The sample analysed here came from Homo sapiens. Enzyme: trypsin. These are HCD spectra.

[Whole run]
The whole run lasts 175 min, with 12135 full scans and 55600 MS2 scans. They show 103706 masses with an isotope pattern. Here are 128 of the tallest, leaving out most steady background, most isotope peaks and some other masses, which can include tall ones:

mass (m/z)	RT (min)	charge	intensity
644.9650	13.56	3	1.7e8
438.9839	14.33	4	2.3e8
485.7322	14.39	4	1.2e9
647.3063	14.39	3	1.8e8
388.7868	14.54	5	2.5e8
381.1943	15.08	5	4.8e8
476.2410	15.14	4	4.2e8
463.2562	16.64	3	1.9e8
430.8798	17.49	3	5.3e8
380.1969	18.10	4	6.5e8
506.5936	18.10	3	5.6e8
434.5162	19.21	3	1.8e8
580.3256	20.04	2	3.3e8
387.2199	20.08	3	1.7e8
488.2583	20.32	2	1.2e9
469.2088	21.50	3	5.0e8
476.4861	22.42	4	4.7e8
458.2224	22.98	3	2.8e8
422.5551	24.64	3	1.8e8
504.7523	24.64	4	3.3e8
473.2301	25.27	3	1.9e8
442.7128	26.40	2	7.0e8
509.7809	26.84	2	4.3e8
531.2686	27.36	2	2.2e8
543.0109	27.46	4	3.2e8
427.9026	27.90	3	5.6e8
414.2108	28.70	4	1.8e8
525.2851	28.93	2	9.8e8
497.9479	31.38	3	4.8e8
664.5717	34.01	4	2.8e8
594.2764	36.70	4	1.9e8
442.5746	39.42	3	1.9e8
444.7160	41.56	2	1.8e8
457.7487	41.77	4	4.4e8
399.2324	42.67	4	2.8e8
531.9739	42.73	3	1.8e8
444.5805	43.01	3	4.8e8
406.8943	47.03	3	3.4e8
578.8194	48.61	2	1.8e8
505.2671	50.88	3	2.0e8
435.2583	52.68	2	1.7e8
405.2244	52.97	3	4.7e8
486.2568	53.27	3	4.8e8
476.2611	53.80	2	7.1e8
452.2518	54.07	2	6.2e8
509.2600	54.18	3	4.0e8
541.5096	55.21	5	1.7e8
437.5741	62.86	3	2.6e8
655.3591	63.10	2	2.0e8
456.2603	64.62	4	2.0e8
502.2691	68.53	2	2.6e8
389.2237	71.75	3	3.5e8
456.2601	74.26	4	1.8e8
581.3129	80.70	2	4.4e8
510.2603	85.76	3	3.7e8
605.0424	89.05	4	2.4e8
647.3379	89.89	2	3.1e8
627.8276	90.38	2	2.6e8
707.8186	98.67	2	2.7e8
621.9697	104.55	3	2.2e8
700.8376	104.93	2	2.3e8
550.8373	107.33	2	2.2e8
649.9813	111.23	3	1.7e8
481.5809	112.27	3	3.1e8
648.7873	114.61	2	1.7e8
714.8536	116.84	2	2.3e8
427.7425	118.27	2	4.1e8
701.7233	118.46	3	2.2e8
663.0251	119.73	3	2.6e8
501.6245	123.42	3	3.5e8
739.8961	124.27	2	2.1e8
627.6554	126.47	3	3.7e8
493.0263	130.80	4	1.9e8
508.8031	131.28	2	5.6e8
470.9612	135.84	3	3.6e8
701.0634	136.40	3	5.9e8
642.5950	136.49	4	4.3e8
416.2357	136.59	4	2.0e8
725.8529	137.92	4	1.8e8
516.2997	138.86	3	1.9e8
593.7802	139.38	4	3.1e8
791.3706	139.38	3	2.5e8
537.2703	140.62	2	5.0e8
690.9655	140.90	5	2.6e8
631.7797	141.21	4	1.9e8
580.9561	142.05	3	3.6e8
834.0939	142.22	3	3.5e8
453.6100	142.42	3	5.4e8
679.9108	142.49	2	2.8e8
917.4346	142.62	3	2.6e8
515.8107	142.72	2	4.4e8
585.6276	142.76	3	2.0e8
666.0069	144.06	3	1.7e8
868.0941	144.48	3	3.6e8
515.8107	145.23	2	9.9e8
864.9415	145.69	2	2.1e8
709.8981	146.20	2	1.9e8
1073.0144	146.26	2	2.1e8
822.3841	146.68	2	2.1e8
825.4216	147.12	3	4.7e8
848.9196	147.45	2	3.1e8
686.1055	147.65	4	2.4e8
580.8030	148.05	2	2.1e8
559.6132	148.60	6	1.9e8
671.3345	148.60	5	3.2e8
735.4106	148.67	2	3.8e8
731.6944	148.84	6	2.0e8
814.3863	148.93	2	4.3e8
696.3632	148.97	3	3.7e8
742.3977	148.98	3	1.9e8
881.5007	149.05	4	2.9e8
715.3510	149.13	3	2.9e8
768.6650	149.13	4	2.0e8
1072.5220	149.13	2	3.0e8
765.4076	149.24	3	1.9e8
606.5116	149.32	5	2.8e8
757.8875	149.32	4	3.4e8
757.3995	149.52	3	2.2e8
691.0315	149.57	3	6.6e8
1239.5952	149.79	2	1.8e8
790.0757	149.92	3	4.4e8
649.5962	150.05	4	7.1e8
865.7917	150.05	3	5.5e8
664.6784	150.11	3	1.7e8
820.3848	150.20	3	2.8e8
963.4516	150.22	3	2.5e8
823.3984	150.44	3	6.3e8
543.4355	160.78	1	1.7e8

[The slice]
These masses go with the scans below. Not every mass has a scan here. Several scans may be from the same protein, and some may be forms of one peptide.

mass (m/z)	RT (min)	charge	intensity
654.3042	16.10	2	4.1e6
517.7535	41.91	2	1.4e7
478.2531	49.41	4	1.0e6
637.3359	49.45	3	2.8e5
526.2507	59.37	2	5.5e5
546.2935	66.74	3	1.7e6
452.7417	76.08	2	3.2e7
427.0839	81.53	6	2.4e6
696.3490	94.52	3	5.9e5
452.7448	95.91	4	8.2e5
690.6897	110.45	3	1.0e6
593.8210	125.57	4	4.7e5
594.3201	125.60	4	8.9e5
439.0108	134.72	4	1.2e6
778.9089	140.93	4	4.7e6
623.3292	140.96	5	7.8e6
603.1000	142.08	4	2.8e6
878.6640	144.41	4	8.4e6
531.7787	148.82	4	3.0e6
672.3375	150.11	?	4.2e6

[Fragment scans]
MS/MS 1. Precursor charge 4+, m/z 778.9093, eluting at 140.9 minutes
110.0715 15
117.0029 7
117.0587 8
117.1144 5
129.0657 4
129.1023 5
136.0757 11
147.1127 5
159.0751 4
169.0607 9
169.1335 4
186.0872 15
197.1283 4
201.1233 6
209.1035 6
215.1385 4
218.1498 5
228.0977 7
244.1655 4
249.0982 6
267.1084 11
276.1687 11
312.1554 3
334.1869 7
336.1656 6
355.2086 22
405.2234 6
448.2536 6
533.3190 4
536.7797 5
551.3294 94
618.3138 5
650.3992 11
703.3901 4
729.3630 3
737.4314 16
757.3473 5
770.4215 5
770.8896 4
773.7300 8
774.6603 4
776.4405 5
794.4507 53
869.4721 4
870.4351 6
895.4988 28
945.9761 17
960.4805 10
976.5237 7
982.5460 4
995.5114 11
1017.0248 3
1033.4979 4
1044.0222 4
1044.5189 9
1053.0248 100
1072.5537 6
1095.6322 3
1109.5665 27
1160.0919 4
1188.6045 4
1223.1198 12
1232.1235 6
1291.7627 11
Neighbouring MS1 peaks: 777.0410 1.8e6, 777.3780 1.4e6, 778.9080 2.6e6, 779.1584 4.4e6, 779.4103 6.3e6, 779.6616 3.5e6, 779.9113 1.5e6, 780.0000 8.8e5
Best candidate: GQTFRLPSGQYLQREEVDLTGSVPVHAK, 0.99
Source protein: Leucine--tRNA ligase, mitochondrial (LARS2, Q15031)
Identified fragments: immonium H = 110.0715 | y1-18 = 129.1023 | immonium Y = 136.0757 | y1 = 147.1127 | internal TG = 159.0751 | b2-17 = 169.0607 | internal VP-28 = 169.1335 | b2 = 186.0872 | internal VP = 197.1283 | y2-17 = 201.1233 | internal HA = 209.1035 | internal LT = 215.1385 | y2 = 218.1498 | y5^2 = 276.1687 | internal PVH = 334.1869 | y3 = 355.2086 | internal TFR = 405.2234 | y9^2 = 448.2536 | b10^2 = 536.7797 | y5 = 551.3294 | b11^2 = 618.3138 | y6 = 650.3992 | b6 = 703.3901 | y7 = 737.4314 | b20^3 = 773.7300 | precursor-17^4 = 774.6603 | y8-18 = 776.4405 | y8 = 794.4507 | y9 = 895.4988 | b16^2 = 945.9761 | y26^3 = 976.5237 | b17^2 = 995.5114 | b18-18^2 = 1044.0222 | b18-17^2 = 1044.5189 | b18^2 = 1053.0248 | b10 = 1072.5537 | b19^2 = 1109.5665 | b20^2 = 1160.0919 | b21^2 = 1188.6045 | b22-18^2 = 1223.1198 | b22^2 = 1232.1235

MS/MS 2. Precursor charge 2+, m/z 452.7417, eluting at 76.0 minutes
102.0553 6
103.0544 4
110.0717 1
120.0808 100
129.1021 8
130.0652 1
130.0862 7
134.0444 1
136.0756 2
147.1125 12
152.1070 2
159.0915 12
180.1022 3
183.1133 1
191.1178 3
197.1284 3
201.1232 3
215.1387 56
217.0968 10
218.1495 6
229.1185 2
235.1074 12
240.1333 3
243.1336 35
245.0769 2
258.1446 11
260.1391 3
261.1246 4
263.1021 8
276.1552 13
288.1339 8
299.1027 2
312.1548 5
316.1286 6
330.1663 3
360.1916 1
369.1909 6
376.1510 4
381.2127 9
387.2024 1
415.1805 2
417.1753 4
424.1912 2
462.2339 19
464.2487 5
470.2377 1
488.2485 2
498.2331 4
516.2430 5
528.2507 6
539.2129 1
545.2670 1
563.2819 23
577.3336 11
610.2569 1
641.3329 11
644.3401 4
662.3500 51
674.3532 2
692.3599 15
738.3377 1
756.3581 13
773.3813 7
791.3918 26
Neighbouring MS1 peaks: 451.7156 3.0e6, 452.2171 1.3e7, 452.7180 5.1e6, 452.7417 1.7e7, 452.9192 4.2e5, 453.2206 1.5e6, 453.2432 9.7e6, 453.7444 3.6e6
Best candidate: LEVTWEK, 0.99
Source protein: Leucine--tRNA ligase, mitochondrial (LARS2, Q15031)
Identified fragments: immonium E = 102.0553 | y1-18 = 129.1021 | y1-17 = 130.0862 | y1 = 147.1125 | immonium W = 159.0915 | internal VT-18 = 183.1133 | internal VT = 201.1232 | a2 = 215.1387 | internal EV = 229.1185 | b2 = 243.1336 | y2-18 = 258.1446 | internal TW-28 = 260.1391 | y2 = 276.1552 | internal TW = 288.1339 | internal EVT-18 = 312.1548 | internal WE = 316.1286 | internal EVT = 330.1663 | internal VTW-18 = 369.1909 | internal VTW = 387.2024 | internal TWE = 417.1753 | y3 = 462.2339 | internal EVTW = 516.2430 | y4-18 = 545.2670 | y4 = 563.2819 | y5-18 = 644.3401 | y5 = 662.3500 | y6-18 = 773.3813 | y6 = 791.3918

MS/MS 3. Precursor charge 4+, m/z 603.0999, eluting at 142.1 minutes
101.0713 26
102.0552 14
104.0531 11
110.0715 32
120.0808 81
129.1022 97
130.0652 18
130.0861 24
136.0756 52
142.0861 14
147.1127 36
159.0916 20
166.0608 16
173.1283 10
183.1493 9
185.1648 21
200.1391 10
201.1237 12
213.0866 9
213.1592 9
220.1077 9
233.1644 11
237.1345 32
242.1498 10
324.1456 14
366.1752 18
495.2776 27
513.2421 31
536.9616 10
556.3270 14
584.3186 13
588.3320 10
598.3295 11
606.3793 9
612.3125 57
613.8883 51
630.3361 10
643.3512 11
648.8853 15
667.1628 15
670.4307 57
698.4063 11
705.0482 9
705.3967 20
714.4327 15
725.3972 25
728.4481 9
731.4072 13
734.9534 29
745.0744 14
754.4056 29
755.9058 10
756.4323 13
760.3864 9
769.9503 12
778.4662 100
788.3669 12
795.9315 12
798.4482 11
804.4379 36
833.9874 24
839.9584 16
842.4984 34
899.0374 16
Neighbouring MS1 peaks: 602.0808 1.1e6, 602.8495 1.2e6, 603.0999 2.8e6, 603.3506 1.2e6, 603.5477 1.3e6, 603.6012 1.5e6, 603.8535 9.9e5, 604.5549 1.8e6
Best candidate: VHEFVLQSELGVRLLQGRSIK via the M+1 peak, 0.99
Source protein: Leucine--tRNA ligase, mitochondrial (LARS2, Q15031)
Identified fragments: immonium Q = 101.0713 | immonium E = 102.0552 | immonium H = 110.0715 | immonium F = 120.0808 | y1-18 = 129.1022 | y1-17 = 130.0861 | y1 = 147.1127 | internal SI-28 = 173.1283 | internal VL-28 = 185.1648 | internal SI = 201.1237 | internal VL = 213.1592 | b2 = 237.1345 | internal LQ = 242.1498 | b3 = 366.1752 | b4 = 513.2421 | a5 = 584.3186 | b5 = 612.3125 | y11^2 = 613.8883 | y12^2 = 670.4307 | b6 = 725.3972 | y13^2 = 734.9534 | y14-17^2 = 769.9503 | y14^2 = 778.4662 | b14-17^2 = 795.9315 | y15-17^2 = 833.9874 | y15^2 = 842.4984 | y16^2 = 899.0374

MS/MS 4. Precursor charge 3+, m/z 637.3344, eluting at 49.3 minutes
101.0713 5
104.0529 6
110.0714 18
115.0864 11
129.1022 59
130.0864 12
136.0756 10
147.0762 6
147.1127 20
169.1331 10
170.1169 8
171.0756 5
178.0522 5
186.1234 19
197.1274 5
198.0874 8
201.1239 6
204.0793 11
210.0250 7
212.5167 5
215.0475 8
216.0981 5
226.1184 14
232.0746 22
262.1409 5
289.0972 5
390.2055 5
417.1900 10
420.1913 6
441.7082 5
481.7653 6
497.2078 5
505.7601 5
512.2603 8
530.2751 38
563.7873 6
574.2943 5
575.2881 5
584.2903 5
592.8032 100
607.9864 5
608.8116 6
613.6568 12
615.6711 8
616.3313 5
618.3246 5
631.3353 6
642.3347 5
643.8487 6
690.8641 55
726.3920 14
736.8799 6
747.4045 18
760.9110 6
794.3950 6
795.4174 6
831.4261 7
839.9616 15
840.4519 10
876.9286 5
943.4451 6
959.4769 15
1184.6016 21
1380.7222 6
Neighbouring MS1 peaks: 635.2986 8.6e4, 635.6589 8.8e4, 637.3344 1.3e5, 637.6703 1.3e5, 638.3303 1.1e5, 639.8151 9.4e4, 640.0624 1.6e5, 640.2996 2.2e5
Best candidate: AC[Carbamidomethyl]GKIPVPQQVARDQDK, 0.99
Source protein: Leucine--tRNA ligase, mitochondrial (LARS2, Q15031)
Identified fragments: immonium Q = 101.0713 | y1-18 = 129.1022 | y1-17 = 130.0864 | y1 = 147.1127 | internal PV-28 = 169.1331 | internal GK = 186.1234 | internal PV = 197.1274 | a2 = 204.0793 | internal PQ = 226.1184 | b2 = 232.0746 | y2 = 262.1409 | b3 = 289.0972 | b4 = 417.1900 | b5-18 = 512.2603 | b5 = 530.2751 | y10-17^2 = 584.2903 | y10^2 = 592.8032 | y16^3 = 613.6568 | b12-18^2 = 616.3313 | precursor-18^3 = 631.3353 | y11^2 = 642.3347 | y12^2 = 690.8641 | b7 = 726.3920 | y13^2 = 747.4045 | b14^2 = 760.9110 | y7 = 831.4261 | y15^2 = 839.9616 | y8 = 959.4769 | y10 = 1184.6016 | y12 = 1380.7222

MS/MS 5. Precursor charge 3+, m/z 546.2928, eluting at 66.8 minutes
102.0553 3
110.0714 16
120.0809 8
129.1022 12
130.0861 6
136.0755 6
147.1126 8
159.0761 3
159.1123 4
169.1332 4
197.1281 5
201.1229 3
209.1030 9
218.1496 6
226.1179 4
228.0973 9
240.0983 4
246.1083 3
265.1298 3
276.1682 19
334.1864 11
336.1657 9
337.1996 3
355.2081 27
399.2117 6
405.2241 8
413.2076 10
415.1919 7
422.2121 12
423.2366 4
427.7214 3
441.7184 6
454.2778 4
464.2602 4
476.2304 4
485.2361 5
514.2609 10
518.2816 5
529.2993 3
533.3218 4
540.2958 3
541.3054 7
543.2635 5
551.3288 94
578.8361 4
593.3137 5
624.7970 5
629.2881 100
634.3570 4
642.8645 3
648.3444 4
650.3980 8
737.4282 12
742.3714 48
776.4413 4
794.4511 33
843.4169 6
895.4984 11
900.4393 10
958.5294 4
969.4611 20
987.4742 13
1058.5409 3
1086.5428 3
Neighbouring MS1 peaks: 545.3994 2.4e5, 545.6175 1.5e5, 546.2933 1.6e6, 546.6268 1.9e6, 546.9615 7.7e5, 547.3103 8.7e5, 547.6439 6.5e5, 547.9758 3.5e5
Relative to scan 1, the neutral mass is about 1475.75 Da lighter. Shared peaks include that scan's y2, y3, y5, y5^2, y6, y7, y8 and y9. Shifted by that mass, divided by the ion's charge: that scan's b20^2 to 422.2121 (b7^2 here).
Best candidate: REEVDLTGSVPVHAK, 0.99
Source protein: Leucine--tRNA ligase, mitochondrial (LARS2, Q15031)
Identified fragments: immonium E = 102.0553 | immonium H = 110.0714 | y1-18 = 129.1022 | y1-17 = 130.0861 | y1 = 147.1126 | internal TG = 159.0761 | internal VP-28 = 169.1332 | internal VP = 197.1281 | y2-17 = 201.1229 | internal HA = 209.1030 | y2 = 218.1496 | internal TGS-18 = 228.0973 | internal TGS = 246.1083 | y5^2 = 276.1682 | internal PVH = 334.1864 | y3-18 = 337.1996 | y3 = 355.2081 | internal PVHA = 405.2241 | b7-18^2 = 413.2076 | b3 = 415.1919 | b7^2 = 422.2121 | b8-18^2 = 441.7184 | y4 = 454.2778 | b9-18^2 = 485.2361 | b4 = 514.2609 | y5 = 551.3288 | b5 = 629.2881 | y6 = 650.3980 | y7 = 737.4282 | b6 = 742.3714 | y8-18 = 776.4413 | y8 = 794.4511 | b7 = 843.4169 | y9 = 895.4984 | b8 = 900.4393 | b9-18 = 969.4611 | b9 = 987.4742 | a10 = 1058.5409 | b10 = 1086.5428

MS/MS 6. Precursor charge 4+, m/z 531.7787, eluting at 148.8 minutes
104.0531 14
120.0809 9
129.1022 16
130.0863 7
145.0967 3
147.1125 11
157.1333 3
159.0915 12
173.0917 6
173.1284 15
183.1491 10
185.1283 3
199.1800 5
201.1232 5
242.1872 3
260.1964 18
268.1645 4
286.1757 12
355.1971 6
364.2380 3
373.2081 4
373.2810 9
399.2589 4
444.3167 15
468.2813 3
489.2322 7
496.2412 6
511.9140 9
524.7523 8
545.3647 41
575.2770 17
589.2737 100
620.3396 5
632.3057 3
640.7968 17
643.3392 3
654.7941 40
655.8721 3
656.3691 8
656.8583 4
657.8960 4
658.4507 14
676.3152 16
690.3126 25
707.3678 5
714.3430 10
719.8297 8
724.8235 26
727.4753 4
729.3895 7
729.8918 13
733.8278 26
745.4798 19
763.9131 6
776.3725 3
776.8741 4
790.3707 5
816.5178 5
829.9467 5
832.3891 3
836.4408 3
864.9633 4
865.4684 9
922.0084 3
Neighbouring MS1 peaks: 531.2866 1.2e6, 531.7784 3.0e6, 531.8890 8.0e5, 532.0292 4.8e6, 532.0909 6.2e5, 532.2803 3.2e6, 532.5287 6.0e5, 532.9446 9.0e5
Best candidate: AEARRMFEGEMASLTAILK, 0.99
Source protein: Ketosamine-3-kinase (FN3KRP, Q9HA64)
Identified fragments: immonium M = 104.0531 | immonium F = 120.0809 | y1-18 = 129.1022 | y1-17 = 130.0863 | y1 = 147.1125 | internal AI-28 = 157.1333 | a2 = 173.0917 | internal SL-28 = 173.1284 | internal AI = 185.1283 | internal SL = 201.1232 | y2-18 = 242.1872 | y2 = 260.1964 | internal LTA-18 = 268.1645 | internal LTA = 286.1757 | y7-18^2 = 364.2380 | internal ASLT = 373.2081 | y3 = 373.2810 | internal LTAI = 399.2589 | y4 = 444.3167 | b8^2 = 496.2412 | b9^2 = 524.7523 | y5 = 545.3647 | b10^2 = 589.2737 | b11^2 = 654.7941 | y6 = 658.4507 | b12^2 = 690.3126 | b13-18^2 = 724.8235 | y7-18 = 727.4753 | b13^2 = 733.8278 | y7 = 745.4798 | b14^2 = 790.3707 | y8 = 816.5178

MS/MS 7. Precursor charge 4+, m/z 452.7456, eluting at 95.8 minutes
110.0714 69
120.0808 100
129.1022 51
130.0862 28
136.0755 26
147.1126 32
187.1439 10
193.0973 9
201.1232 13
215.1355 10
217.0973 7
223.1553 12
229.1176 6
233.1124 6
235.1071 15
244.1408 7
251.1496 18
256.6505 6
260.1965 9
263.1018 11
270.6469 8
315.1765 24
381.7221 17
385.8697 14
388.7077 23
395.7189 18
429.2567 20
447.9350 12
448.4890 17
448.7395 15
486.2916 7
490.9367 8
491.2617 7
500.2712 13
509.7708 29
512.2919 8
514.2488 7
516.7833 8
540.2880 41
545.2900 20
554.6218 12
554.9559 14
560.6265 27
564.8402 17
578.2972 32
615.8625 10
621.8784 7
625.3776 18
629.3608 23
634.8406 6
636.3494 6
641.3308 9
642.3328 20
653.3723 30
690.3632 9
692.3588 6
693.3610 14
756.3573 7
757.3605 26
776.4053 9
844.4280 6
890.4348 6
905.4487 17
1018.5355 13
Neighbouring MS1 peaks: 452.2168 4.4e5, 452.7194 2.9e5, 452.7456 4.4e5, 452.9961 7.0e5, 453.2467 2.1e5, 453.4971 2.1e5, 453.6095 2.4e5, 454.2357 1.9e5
Best candidate: SRAPQLHLEYRFYK, 0.99
Source protein: Casein kinase I isoform gamma-1 (CSNK1G1, Q9HCP0) (or a close relative)
Identified fragments: immonium H = 110.0714 | immonium F = 120.0808 | y1-18 = 129.1022 | y1-17 = 130.0862 | immonium Y = 136.0755 | y1 = 147.1126 | internal LH-28 = 223.1553 | b2 = 244.1408 | internal LH = 251.1496 | b5^2 = 270.6469 | b3 = 315.1765 | y8^3 = 385.8697 | y5^2 = 388.7077 | b7^2 = 395.7189 | precursor-17^4 = 448.4890 | precursor-17^4 M+1 = 448.7395 | b12^3 = 500.2712 | y7^2 = 509.7708 | a5 = 512.2919 | b9^2 = 516.7833 | b5 = 540.2880 | b13^3 = 554.6218 | b13^3 M+1 = 554.9559 | y8^2 = 578.2972 | a6 = 625.3776 | y9^2 = 634.8406 | b6-17 = 636.3494 | b6 = 653.3723 | y10-17^2 = 690.3632 | y5 = 776.4053 | y6 = 905.4487 | y7 = 1018.5355

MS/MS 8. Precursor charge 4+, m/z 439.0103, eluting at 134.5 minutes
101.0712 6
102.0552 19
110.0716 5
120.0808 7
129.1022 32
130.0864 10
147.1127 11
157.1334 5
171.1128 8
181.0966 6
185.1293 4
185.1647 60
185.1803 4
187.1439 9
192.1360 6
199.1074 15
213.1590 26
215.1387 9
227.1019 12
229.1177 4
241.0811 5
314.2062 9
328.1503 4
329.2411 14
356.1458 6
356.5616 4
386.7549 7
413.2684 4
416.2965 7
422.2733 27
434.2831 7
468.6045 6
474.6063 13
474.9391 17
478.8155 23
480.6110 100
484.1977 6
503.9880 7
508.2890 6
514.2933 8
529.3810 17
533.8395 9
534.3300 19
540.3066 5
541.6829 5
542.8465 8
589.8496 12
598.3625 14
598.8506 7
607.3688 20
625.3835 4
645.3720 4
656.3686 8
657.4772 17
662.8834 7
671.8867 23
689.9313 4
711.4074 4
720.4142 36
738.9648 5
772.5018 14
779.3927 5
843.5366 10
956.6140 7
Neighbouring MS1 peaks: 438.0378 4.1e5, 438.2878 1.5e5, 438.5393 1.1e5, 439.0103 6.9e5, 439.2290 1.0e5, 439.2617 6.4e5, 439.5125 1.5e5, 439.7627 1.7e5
Best candidate: VLTPEEQLADKLRLK, 0.99
Source protein: Eukaryotic translation initiation factor 3 subunit J (EIF3J, O75822)
Identified fragments: immonium Q = 101.0712 | immonium E = 102.0552 | y1-18 = 129.1022 | y1-17 = 130.0864 | y1 = 147.1127 | internal LA-28 = 157.1334 | internal TP-28 = 171.1128 | internal TP-18 = 181.0966 | internal LA = 185.1293 | a2 = 185.1647 | internal LT-28 = 187.1439 | internal TP = 199.1074 | b2 = 213.1590 | internal LT = 215.1387 | internal PE = 227.1019 | b3 = 314.2062 | internal TPE = 328.1503 | y5^2 = 329.2411 | internal PEE = 356.1458 | y6^2 = 386.7549 | y7-18^2 = 413.2684 | y3 = 416.2965 | y7^2 = 422.2733 | y8^2 = 478.8155 | y12^3 = 480.6110 | y13^3 = 514.2933 | y4 = 529.3810 | y9-18^2 = 533.8395 | y9-17^2 = 534.3300 | b5 = 540.3066 | y9^2 = 542.8465 | y10-18^2 = 598.3625 | y10-17^2 = 598.8506 | y10^2 = 607.3688 | y5 = 657.4772 | y11-18^2 = 662.8834 | y11^2 = 671.8867 | y12-18^2 = 711.4074 | y12^2 = 720.4142 | y6 = 772.5018 | b7-18 = 779.3927 | y7 = 843.5366 | y8 = 956.6140

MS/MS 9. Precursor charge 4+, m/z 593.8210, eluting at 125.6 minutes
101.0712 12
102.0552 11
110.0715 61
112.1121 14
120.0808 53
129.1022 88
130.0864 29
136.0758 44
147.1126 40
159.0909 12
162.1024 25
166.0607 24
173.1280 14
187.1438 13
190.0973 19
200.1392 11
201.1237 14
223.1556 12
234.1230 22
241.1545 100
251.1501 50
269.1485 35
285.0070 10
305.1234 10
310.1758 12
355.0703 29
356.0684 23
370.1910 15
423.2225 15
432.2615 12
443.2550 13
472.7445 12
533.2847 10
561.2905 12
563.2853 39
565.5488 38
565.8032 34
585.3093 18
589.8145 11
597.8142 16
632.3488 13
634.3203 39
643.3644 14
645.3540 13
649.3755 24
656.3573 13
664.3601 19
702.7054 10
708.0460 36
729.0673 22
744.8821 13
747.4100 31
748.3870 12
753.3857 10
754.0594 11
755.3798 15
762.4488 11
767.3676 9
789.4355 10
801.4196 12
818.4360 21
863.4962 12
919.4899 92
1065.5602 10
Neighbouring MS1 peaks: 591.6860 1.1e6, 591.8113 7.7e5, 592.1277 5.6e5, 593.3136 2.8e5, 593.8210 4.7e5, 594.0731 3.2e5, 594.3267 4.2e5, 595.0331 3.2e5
Best candidate: LHMGHVRVYTISDTIARFQK, 0.90
Source protein: Leucine--tRNA ligase, mitochondrial (LARS2, Q15031)
Identified fragments: immonium Q = 101.0712 | immonium H = 110.0715 | immonium F = 120.0808 | y1-18 = 129.1022 | y1-17 = 130.0864 | immonium Y = 136.0758 | y1 = 147.1126 | a2 = 223.1556 | b2 = 251.1501 | y7^2 = 432.2615 | y9^2 = 533.2847 | y19^4 = 565.5488 | y19^4 M+1 = 565.8032 | b10^2 = 597.8142 | y5-17 = 632.3488 | y16^3 = 645.3540 | y5 = 649.3755 | y17^3 = 664.3601 | y18^3 = 708.0460 | b13^2 = 755.3798 | y6 = 762.4488 | y7 = 863.4962 | y9 = 1065.5602

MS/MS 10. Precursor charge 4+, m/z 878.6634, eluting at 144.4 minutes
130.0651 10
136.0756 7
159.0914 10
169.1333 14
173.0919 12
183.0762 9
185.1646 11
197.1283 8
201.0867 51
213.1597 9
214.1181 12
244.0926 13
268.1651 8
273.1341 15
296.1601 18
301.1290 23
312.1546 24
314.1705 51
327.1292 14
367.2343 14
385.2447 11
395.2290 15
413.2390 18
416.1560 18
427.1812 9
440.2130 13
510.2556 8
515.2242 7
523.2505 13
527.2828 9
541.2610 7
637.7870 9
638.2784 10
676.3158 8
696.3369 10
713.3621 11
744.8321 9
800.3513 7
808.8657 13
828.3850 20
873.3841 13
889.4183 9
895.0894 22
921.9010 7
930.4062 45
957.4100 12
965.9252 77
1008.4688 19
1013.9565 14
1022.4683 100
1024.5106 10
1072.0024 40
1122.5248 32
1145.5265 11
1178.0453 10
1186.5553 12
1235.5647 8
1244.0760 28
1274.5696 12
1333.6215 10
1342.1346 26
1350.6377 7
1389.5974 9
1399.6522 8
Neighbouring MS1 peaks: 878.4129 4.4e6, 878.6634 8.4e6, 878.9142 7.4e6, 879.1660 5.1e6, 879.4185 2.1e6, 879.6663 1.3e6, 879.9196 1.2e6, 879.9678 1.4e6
Best candidate: EALVNWDPVDQTVLANEQVDEHGC[Carbamidomethyl]SWRSGAK via the M+1 peak, 0.99
Source protein: Leucine--tRNA ligase, mitochondrial (LARS2, Q15031)
Identified fragments: immonium W = 159.0914 | internal PV-28 = 169.1333 | a2 = 173.0919 | b2-18 = 183.0762 | internal LV-28 = 185.1646 | internal PV = 197.1283 | b2 = 201.0867 | internal LV = 213.1597 | internal VN = 214.1181 | internal DQ = 244.0926 | internal NW-28 = 273.1341 | b3-18 = 296.1601 | internal NW = 301.1290 | internal DPV = 312.1546 | b3 = 314.1705 | a4 = 385.2447 | b4-18 = 395.2290 | b4 = 413.2390 | internal NWD = 416.1560 | internal DPVD = 427.1812 | internal PVDQ = 440.2130 | b5-17 = 510.2556 | internal VNWD = 515.2242 | b5 = 527.2828 | internal PVDQT = 541.2610 | y11^2 = 637.7870 | b6-17 = 696.3369 | b6 = 713.3621 | y13^2 = 744.8321 | y14-17^2 = 800.3513 | y14^2 = 808.8657 | b7 = 828.3850 | y15^2 = 873.3841 | y24^3 = 895.0894 | y16-17^2 = 921.9010 | y16^2 = 930.4062 | y17-17^2 = 957.4100 | y17^2 = 965.9252 | y9 = 1008.4688 | y18-17^2 = 1013.9565 | y18^2 = 1022.4683 | b9 = 1024.5106 | y19^2 = 1072.0024 | y20^2 = 1122.5248 | y10 = 1145.5265 | y21-17^2 = 1178.0453 | y21^2 = 1186.5553 | y22-17^2 = 1235.5647 | y22^2 = 1244.0760 | y11 = 1274.5696 | y24-17^2 = 1333.6215 | y24^2 = 1342.1346 | b12-18 = 1350.6377 | y12 = 1389.5974 | y25^2 = 1399.6522

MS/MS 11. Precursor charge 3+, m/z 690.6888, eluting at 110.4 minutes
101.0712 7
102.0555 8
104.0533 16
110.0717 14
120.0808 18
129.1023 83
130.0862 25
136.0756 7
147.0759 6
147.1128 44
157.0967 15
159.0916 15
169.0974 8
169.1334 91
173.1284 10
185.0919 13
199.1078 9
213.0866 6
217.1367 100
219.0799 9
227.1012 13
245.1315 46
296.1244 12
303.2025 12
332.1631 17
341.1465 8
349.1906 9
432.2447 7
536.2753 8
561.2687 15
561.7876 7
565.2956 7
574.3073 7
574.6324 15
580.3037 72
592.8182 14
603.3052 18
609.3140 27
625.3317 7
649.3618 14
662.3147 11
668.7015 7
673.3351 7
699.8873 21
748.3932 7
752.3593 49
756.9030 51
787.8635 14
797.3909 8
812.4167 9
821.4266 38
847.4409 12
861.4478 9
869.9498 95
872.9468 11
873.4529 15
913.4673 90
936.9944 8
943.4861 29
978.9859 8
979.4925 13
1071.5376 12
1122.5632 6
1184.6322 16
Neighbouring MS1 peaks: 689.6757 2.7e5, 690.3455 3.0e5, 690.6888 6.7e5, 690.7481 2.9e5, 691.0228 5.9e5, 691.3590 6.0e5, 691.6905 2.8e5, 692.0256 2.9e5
Best candidate: LMSPENTLLQPREEEGVK, 0.99
Source protein: DEP domain-containing mTOR-interacting protein (DEPTOR, Q8TB45)
Identified fragments: immonium Q = 101.0712 | immonium E = 102.0555 | immonium M = 104.0533 | y1-18 = 129.1023 | y1-17 = 130.0862 | y1 = 147.1128 | internal GV = 157.0967 | internal SP = 185.0919 | internal PE-28 = 199.1078 | a2 = 217.1367 | internal MS = 219.0799 | internal PE = 227.1012 | b2 = 245.1315 | y3 = 303.2025 | b3 = 332.1631 | internal PEN = 341.1465 | y4 = 432.2447 | y9^2 = 536.2753 | y15^3 = 580.3037 | y10^2 = 592.8182 | y16^3 = 609.3140 | y11^2 = 649.3618 | y12^2 = 699.8873 | y13-17^2 = 748.3932 | y13^2 = 756.9030 | y14-18^2 = 812.4167 | y14^2 = 821.4266 | y15-17^2 = 861.4478 | y15^2 = 869.9498 | y16^2 = 913.4673 | y8 = 943.4861 | y17^2 = 978.9859 | y17^2 M+1 = 979.4925 | y9 = 1071.5376 | y10 = 1184.6322

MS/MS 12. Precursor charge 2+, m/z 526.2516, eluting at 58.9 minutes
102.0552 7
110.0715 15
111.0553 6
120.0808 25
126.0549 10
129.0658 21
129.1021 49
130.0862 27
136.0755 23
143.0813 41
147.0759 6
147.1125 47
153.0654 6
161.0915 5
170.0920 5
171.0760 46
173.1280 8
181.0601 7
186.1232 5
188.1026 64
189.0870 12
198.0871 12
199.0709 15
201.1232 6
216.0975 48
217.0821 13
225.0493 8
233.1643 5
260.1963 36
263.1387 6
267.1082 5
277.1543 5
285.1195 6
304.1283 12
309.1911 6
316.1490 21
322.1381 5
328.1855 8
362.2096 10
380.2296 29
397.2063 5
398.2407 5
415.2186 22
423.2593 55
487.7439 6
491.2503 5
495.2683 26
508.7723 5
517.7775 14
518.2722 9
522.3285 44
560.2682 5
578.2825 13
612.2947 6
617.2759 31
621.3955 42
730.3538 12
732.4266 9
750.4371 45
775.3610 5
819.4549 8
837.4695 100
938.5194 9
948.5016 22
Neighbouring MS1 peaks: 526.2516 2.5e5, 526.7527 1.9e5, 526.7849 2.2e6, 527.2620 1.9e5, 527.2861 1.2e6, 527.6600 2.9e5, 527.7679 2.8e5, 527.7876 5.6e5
Best candidate: SSFLPEDEK, 0.70 or TDEEPGYIK, 0.05
Different peptides fit this precursor.
Source protein: Adenosine deaminase (ADA, P00813), if the peptide is right
Identified fragments (top candidate): immonium E = 102.0552 | immonium F = 120.0808 | y1-18 = 129.1021 | y1-17 = 130.0862 | a2 = 147.0759 | y1 = 147.1125 | b3-18 = 304.1283 | b3 = 322.1381 | y5 = 617.2759 | y6 = 730.3538
Probable second peptide in the scan: NTSEVVYLK (2+, m/z 526.79): b2 = 216.0975 | y2 = 260.1963 | y3 = 423.2593 | y4 = 522.3285 | y5 = 621.3955 | y6 = 750.4371 | y7 = 837.4695 | y8 = 938.5194

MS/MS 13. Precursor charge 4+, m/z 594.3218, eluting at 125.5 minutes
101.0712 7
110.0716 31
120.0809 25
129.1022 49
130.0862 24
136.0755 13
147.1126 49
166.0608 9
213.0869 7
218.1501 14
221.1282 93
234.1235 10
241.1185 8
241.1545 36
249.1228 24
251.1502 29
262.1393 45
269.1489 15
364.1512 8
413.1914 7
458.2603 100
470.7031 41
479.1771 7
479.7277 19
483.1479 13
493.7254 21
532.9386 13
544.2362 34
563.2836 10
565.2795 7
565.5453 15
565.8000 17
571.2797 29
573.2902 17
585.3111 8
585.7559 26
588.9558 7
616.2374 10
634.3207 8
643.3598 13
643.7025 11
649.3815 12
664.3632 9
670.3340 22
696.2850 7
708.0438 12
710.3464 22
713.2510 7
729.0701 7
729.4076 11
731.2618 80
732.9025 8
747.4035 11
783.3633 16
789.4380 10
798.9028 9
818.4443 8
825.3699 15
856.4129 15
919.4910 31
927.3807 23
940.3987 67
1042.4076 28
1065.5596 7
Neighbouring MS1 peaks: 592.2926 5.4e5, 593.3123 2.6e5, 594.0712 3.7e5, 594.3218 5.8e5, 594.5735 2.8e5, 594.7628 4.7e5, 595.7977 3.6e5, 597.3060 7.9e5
Best candidate: LHMGHVRVYTISDTIARFQK via the M+2 peak, 0.85
Source protein: Leucine--tRNA ligase, mitochondrial (LARS2, Q15031)
Identified fragments: immonium Q = 101.0712 | immonium H = 110.0716 | immonium F = 120.0809 | y1-18 = 129.1022 | y1-17 = 130.0862 | immonium Y = 136.0755 | y1 = 147.1126 | b2 = 251.1502 | y19^4 = 565.5453 | y19^4 M+1 = 565.8000 | y5 = 649.3815 | y17^3 = 664.3632 | y18^3 = 708.0438 | y9 = 1065.5596

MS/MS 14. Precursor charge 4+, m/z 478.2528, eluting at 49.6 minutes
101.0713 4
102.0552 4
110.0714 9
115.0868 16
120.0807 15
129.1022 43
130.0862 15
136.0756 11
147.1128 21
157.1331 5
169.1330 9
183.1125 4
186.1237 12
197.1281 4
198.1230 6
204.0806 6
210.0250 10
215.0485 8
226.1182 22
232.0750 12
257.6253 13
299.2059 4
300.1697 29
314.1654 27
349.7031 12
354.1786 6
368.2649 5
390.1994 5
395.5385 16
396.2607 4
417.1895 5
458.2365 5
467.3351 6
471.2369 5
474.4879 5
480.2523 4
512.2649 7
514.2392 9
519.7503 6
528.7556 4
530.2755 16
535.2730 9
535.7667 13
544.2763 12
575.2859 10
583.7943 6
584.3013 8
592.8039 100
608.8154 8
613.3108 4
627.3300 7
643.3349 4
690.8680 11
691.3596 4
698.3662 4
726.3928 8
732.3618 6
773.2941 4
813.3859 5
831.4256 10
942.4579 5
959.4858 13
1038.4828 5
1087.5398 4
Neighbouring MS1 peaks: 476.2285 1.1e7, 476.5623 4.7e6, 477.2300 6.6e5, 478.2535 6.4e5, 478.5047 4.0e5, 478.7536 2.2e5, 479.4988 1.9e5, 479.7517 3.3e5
Same neutral mass as scan 4, at another charge and at about the same time. Recurring here: scan 4's b4, b5, b7, y1, y7, y8, y10^2 and y12^2.
Best candidate: AC[Carbamidomethyl]GKIPVPQQVARDQDK, 0.99
Source protein: Leucine--tRNA ligase, mitochondrial (LARS2, Q15031)
Identified fragments: immonium Q = 101.0713 | y1-18 = 129.1022 | y1-17 = 130.0862 | y1 = 147.1128 | internal PV-28 = 169.1330 | internal GK = 186.1237 | internal PV = 197.1281 | internal PQ-28 = 198.1230 | a2 = 204.0806 | internal PQ = 226.1182 | b2 = 232.0750 | internal GKI = 299.2059 | b6^2 = 314.1654 | internal PQQ = 354.1786 | y3 = 390.1994 | y10^3 = 395.5385 | internal GKIP = 396.2607 | b4 = 417.1895 | y8-18^2 = 471.2369 | y8^2 = 480.2523 | b5-18 = 512.2649 | b5 = 530.2755 | y9-18^2 = 535.2730 | y9-17^2 = 535.7667 | y9^2 = 544.2763 | y10-18^2 = 583.7943 | y10-17^2 = 584.3013 | y10^2 = 592.8039 | b6 = 627.3300 | y12^2 = 690.8680 | b7 = 726.3928 | y6 = 732.3618 | y7 = 831.4256 | y8-17 = 942.4579 | y8 = 959.4858 | y9 = 1087.5398

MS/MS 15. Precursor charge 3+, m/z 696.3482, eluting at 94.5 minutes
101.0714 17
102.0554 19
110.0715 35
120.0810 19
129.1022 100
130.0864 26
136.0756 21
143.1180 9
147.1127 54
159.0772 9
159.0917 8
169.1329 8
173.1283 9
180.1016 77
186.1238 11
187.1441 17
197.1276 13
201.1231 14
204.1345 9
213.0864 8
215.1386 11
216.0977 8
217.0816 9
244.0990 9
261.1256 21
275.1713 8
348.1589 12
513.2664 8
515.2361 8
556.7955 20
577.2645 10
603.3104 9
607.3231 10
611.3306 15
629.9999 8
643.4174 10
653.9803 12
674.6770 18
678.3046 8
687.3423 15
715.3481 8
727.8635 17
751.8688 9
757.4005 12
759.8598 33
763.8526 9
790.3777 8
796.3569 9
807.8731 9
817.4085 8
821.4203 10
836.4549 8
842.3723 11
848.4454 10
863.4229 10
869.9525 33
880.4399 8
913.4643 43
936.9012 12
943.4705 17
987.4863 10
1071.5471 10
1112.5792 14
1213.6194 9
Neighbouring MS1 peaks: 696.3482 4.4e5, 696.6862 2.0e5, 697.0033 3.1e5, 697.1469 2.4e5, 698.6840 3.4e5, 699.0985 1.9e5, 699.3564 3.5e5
Best candidate: LM[Oxidation]SPENTLLQPREEEGVK via the M+1 peak, 0.70
Source protein: DEP domain-containing mTOR-interacting protein (DEPTOR, Q8TB45), if the peptide is right
Identified fragments: immonium Q = 101.0714 | immonium E = 102.0554 | y1-18 = 129.1022 | y1-17 = 130.0864 | y1 = 147.1127 | b2-64 = 197.1276 | b2 = 261.1256 | b3 = 348.1589 | y14^2 = 821.4203 | y15^2 = 869.9525 | y16^2 = 913.4643 | y8 = 943.4705 | y9 = 1071.5471

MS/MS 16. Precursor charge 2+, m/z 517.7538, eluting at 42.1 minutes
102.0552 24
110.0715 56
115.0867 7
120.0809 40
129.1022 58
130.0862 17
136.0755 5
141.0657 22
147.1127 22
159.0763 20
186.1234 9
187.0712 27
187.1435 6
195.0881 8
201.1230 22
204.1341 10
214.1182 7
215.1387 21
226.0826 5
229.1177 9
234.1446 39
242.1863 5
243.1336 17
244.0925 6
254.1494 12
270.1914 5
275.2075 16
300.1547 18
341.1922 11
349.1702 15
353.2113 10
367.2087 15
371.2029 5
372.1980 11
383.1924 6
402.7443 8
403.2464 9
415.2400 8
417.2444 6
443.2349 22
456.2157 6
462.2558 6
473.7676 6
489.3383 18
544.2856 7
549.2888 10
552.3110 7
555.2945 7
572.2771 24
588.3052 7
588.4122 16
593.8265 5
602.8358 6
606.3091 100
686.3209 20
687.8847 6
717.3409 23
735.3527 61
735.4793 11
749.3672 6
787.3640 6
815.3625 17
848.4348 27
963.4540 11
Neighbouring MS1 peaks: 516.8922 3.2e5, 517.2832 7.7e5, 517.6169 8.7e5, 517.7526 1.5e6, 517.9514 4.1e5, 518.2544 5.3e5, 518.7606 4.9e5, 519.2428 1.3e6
Best candidate: ADLEGSLDSK, 0.99
Source protein: Leucine--tRNA ligase, mitochondrial (LARS2, Q15031)
Identified fragments: immonium E = 102.0552 | y1-18 = 129.1022 | y1-17 = 130.0862 | y1 = 147.1127 | a2 = 159.0763 | b2 = 187.0712 | y2 = 234.1446 | b3 = 300.1547 | y3 = 349.1702 | y4 = 462.2558 | y5 = 549.2888 | y6 = 606.3091 | y7-18 = 717.3409 | y7 = 735.3527 | y8 = 848.4348 | y9 = 963.4540

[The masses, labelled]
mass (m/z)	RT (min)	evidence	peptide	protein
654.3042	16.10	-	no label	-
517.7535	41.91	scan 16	ADLEGSLDSK	LARS2
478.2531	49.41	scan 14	AC[Carbamidomethyl]GKIPVPQQVARDQDK	LARS2
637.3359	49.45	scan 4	AC[Carbamidomethyl]GKIPVPQQVARDQDK	LARS2
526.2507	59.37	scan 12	SSFLPEDEK (uncertain)	ADA, if the peptide is right
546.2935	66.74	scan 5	REEVDLTGSVPVHAK	LARS2
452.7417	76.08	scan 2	LEVTWEK	LARS2
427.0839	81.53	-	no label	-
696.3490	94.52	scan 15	LM[Oxidation]SPENTLLQPREEEGVK via the M+1 peak (uncertain)	DEPTOR, if the peptide is right
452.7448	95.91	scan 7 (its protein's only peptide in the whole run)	SRAPQLHLEYRFYK	CSNK1G1 (or a close relative) (rests on one peptide)
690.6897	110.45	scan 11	LMSPENTLLQPREEEGVK	DEPTOR
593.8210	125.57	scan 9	LHMGHVRVYTISDTIARFQK	LARS2
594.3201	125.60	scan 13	LHMGHVRVYTISDTIARFQK via the M+2 peak	LARS2
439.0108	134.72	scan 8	VLTPEEQLADKLRLK	EIF3J
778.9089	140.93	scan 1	GQTFRLPSGQYLQREEVDLTGSVPVHAK	LARS2
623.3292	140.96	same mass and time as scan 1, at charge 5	GQTFRLPSGQYLQREEVDLTGSVPVHAK	LARS2
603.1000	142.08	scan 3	VHEFVLQSELGVRLLQGRSIK via the M+1 peak	LARS2
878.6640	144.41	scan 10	EALVNWDPVDQTVLANEQVDEHGC[Carbamidomethyl]SWRSGAK via the M+1 peak	LARS2
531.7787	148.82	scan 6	AEARRMFEGEMASLTAILK	FN3KRP
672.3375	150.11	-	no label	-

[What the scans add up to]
- Scans 1, 2, 3, 4, 5, 9, 10, 13, 14 and 16: 8 peptides of Leucine--tRNA ligase, mitochondrial (LARS2, Q15031). These scans cover residues 97-116, 202-232, 364-373, 601-628, 633-639 and 849-886 of its 903 residues.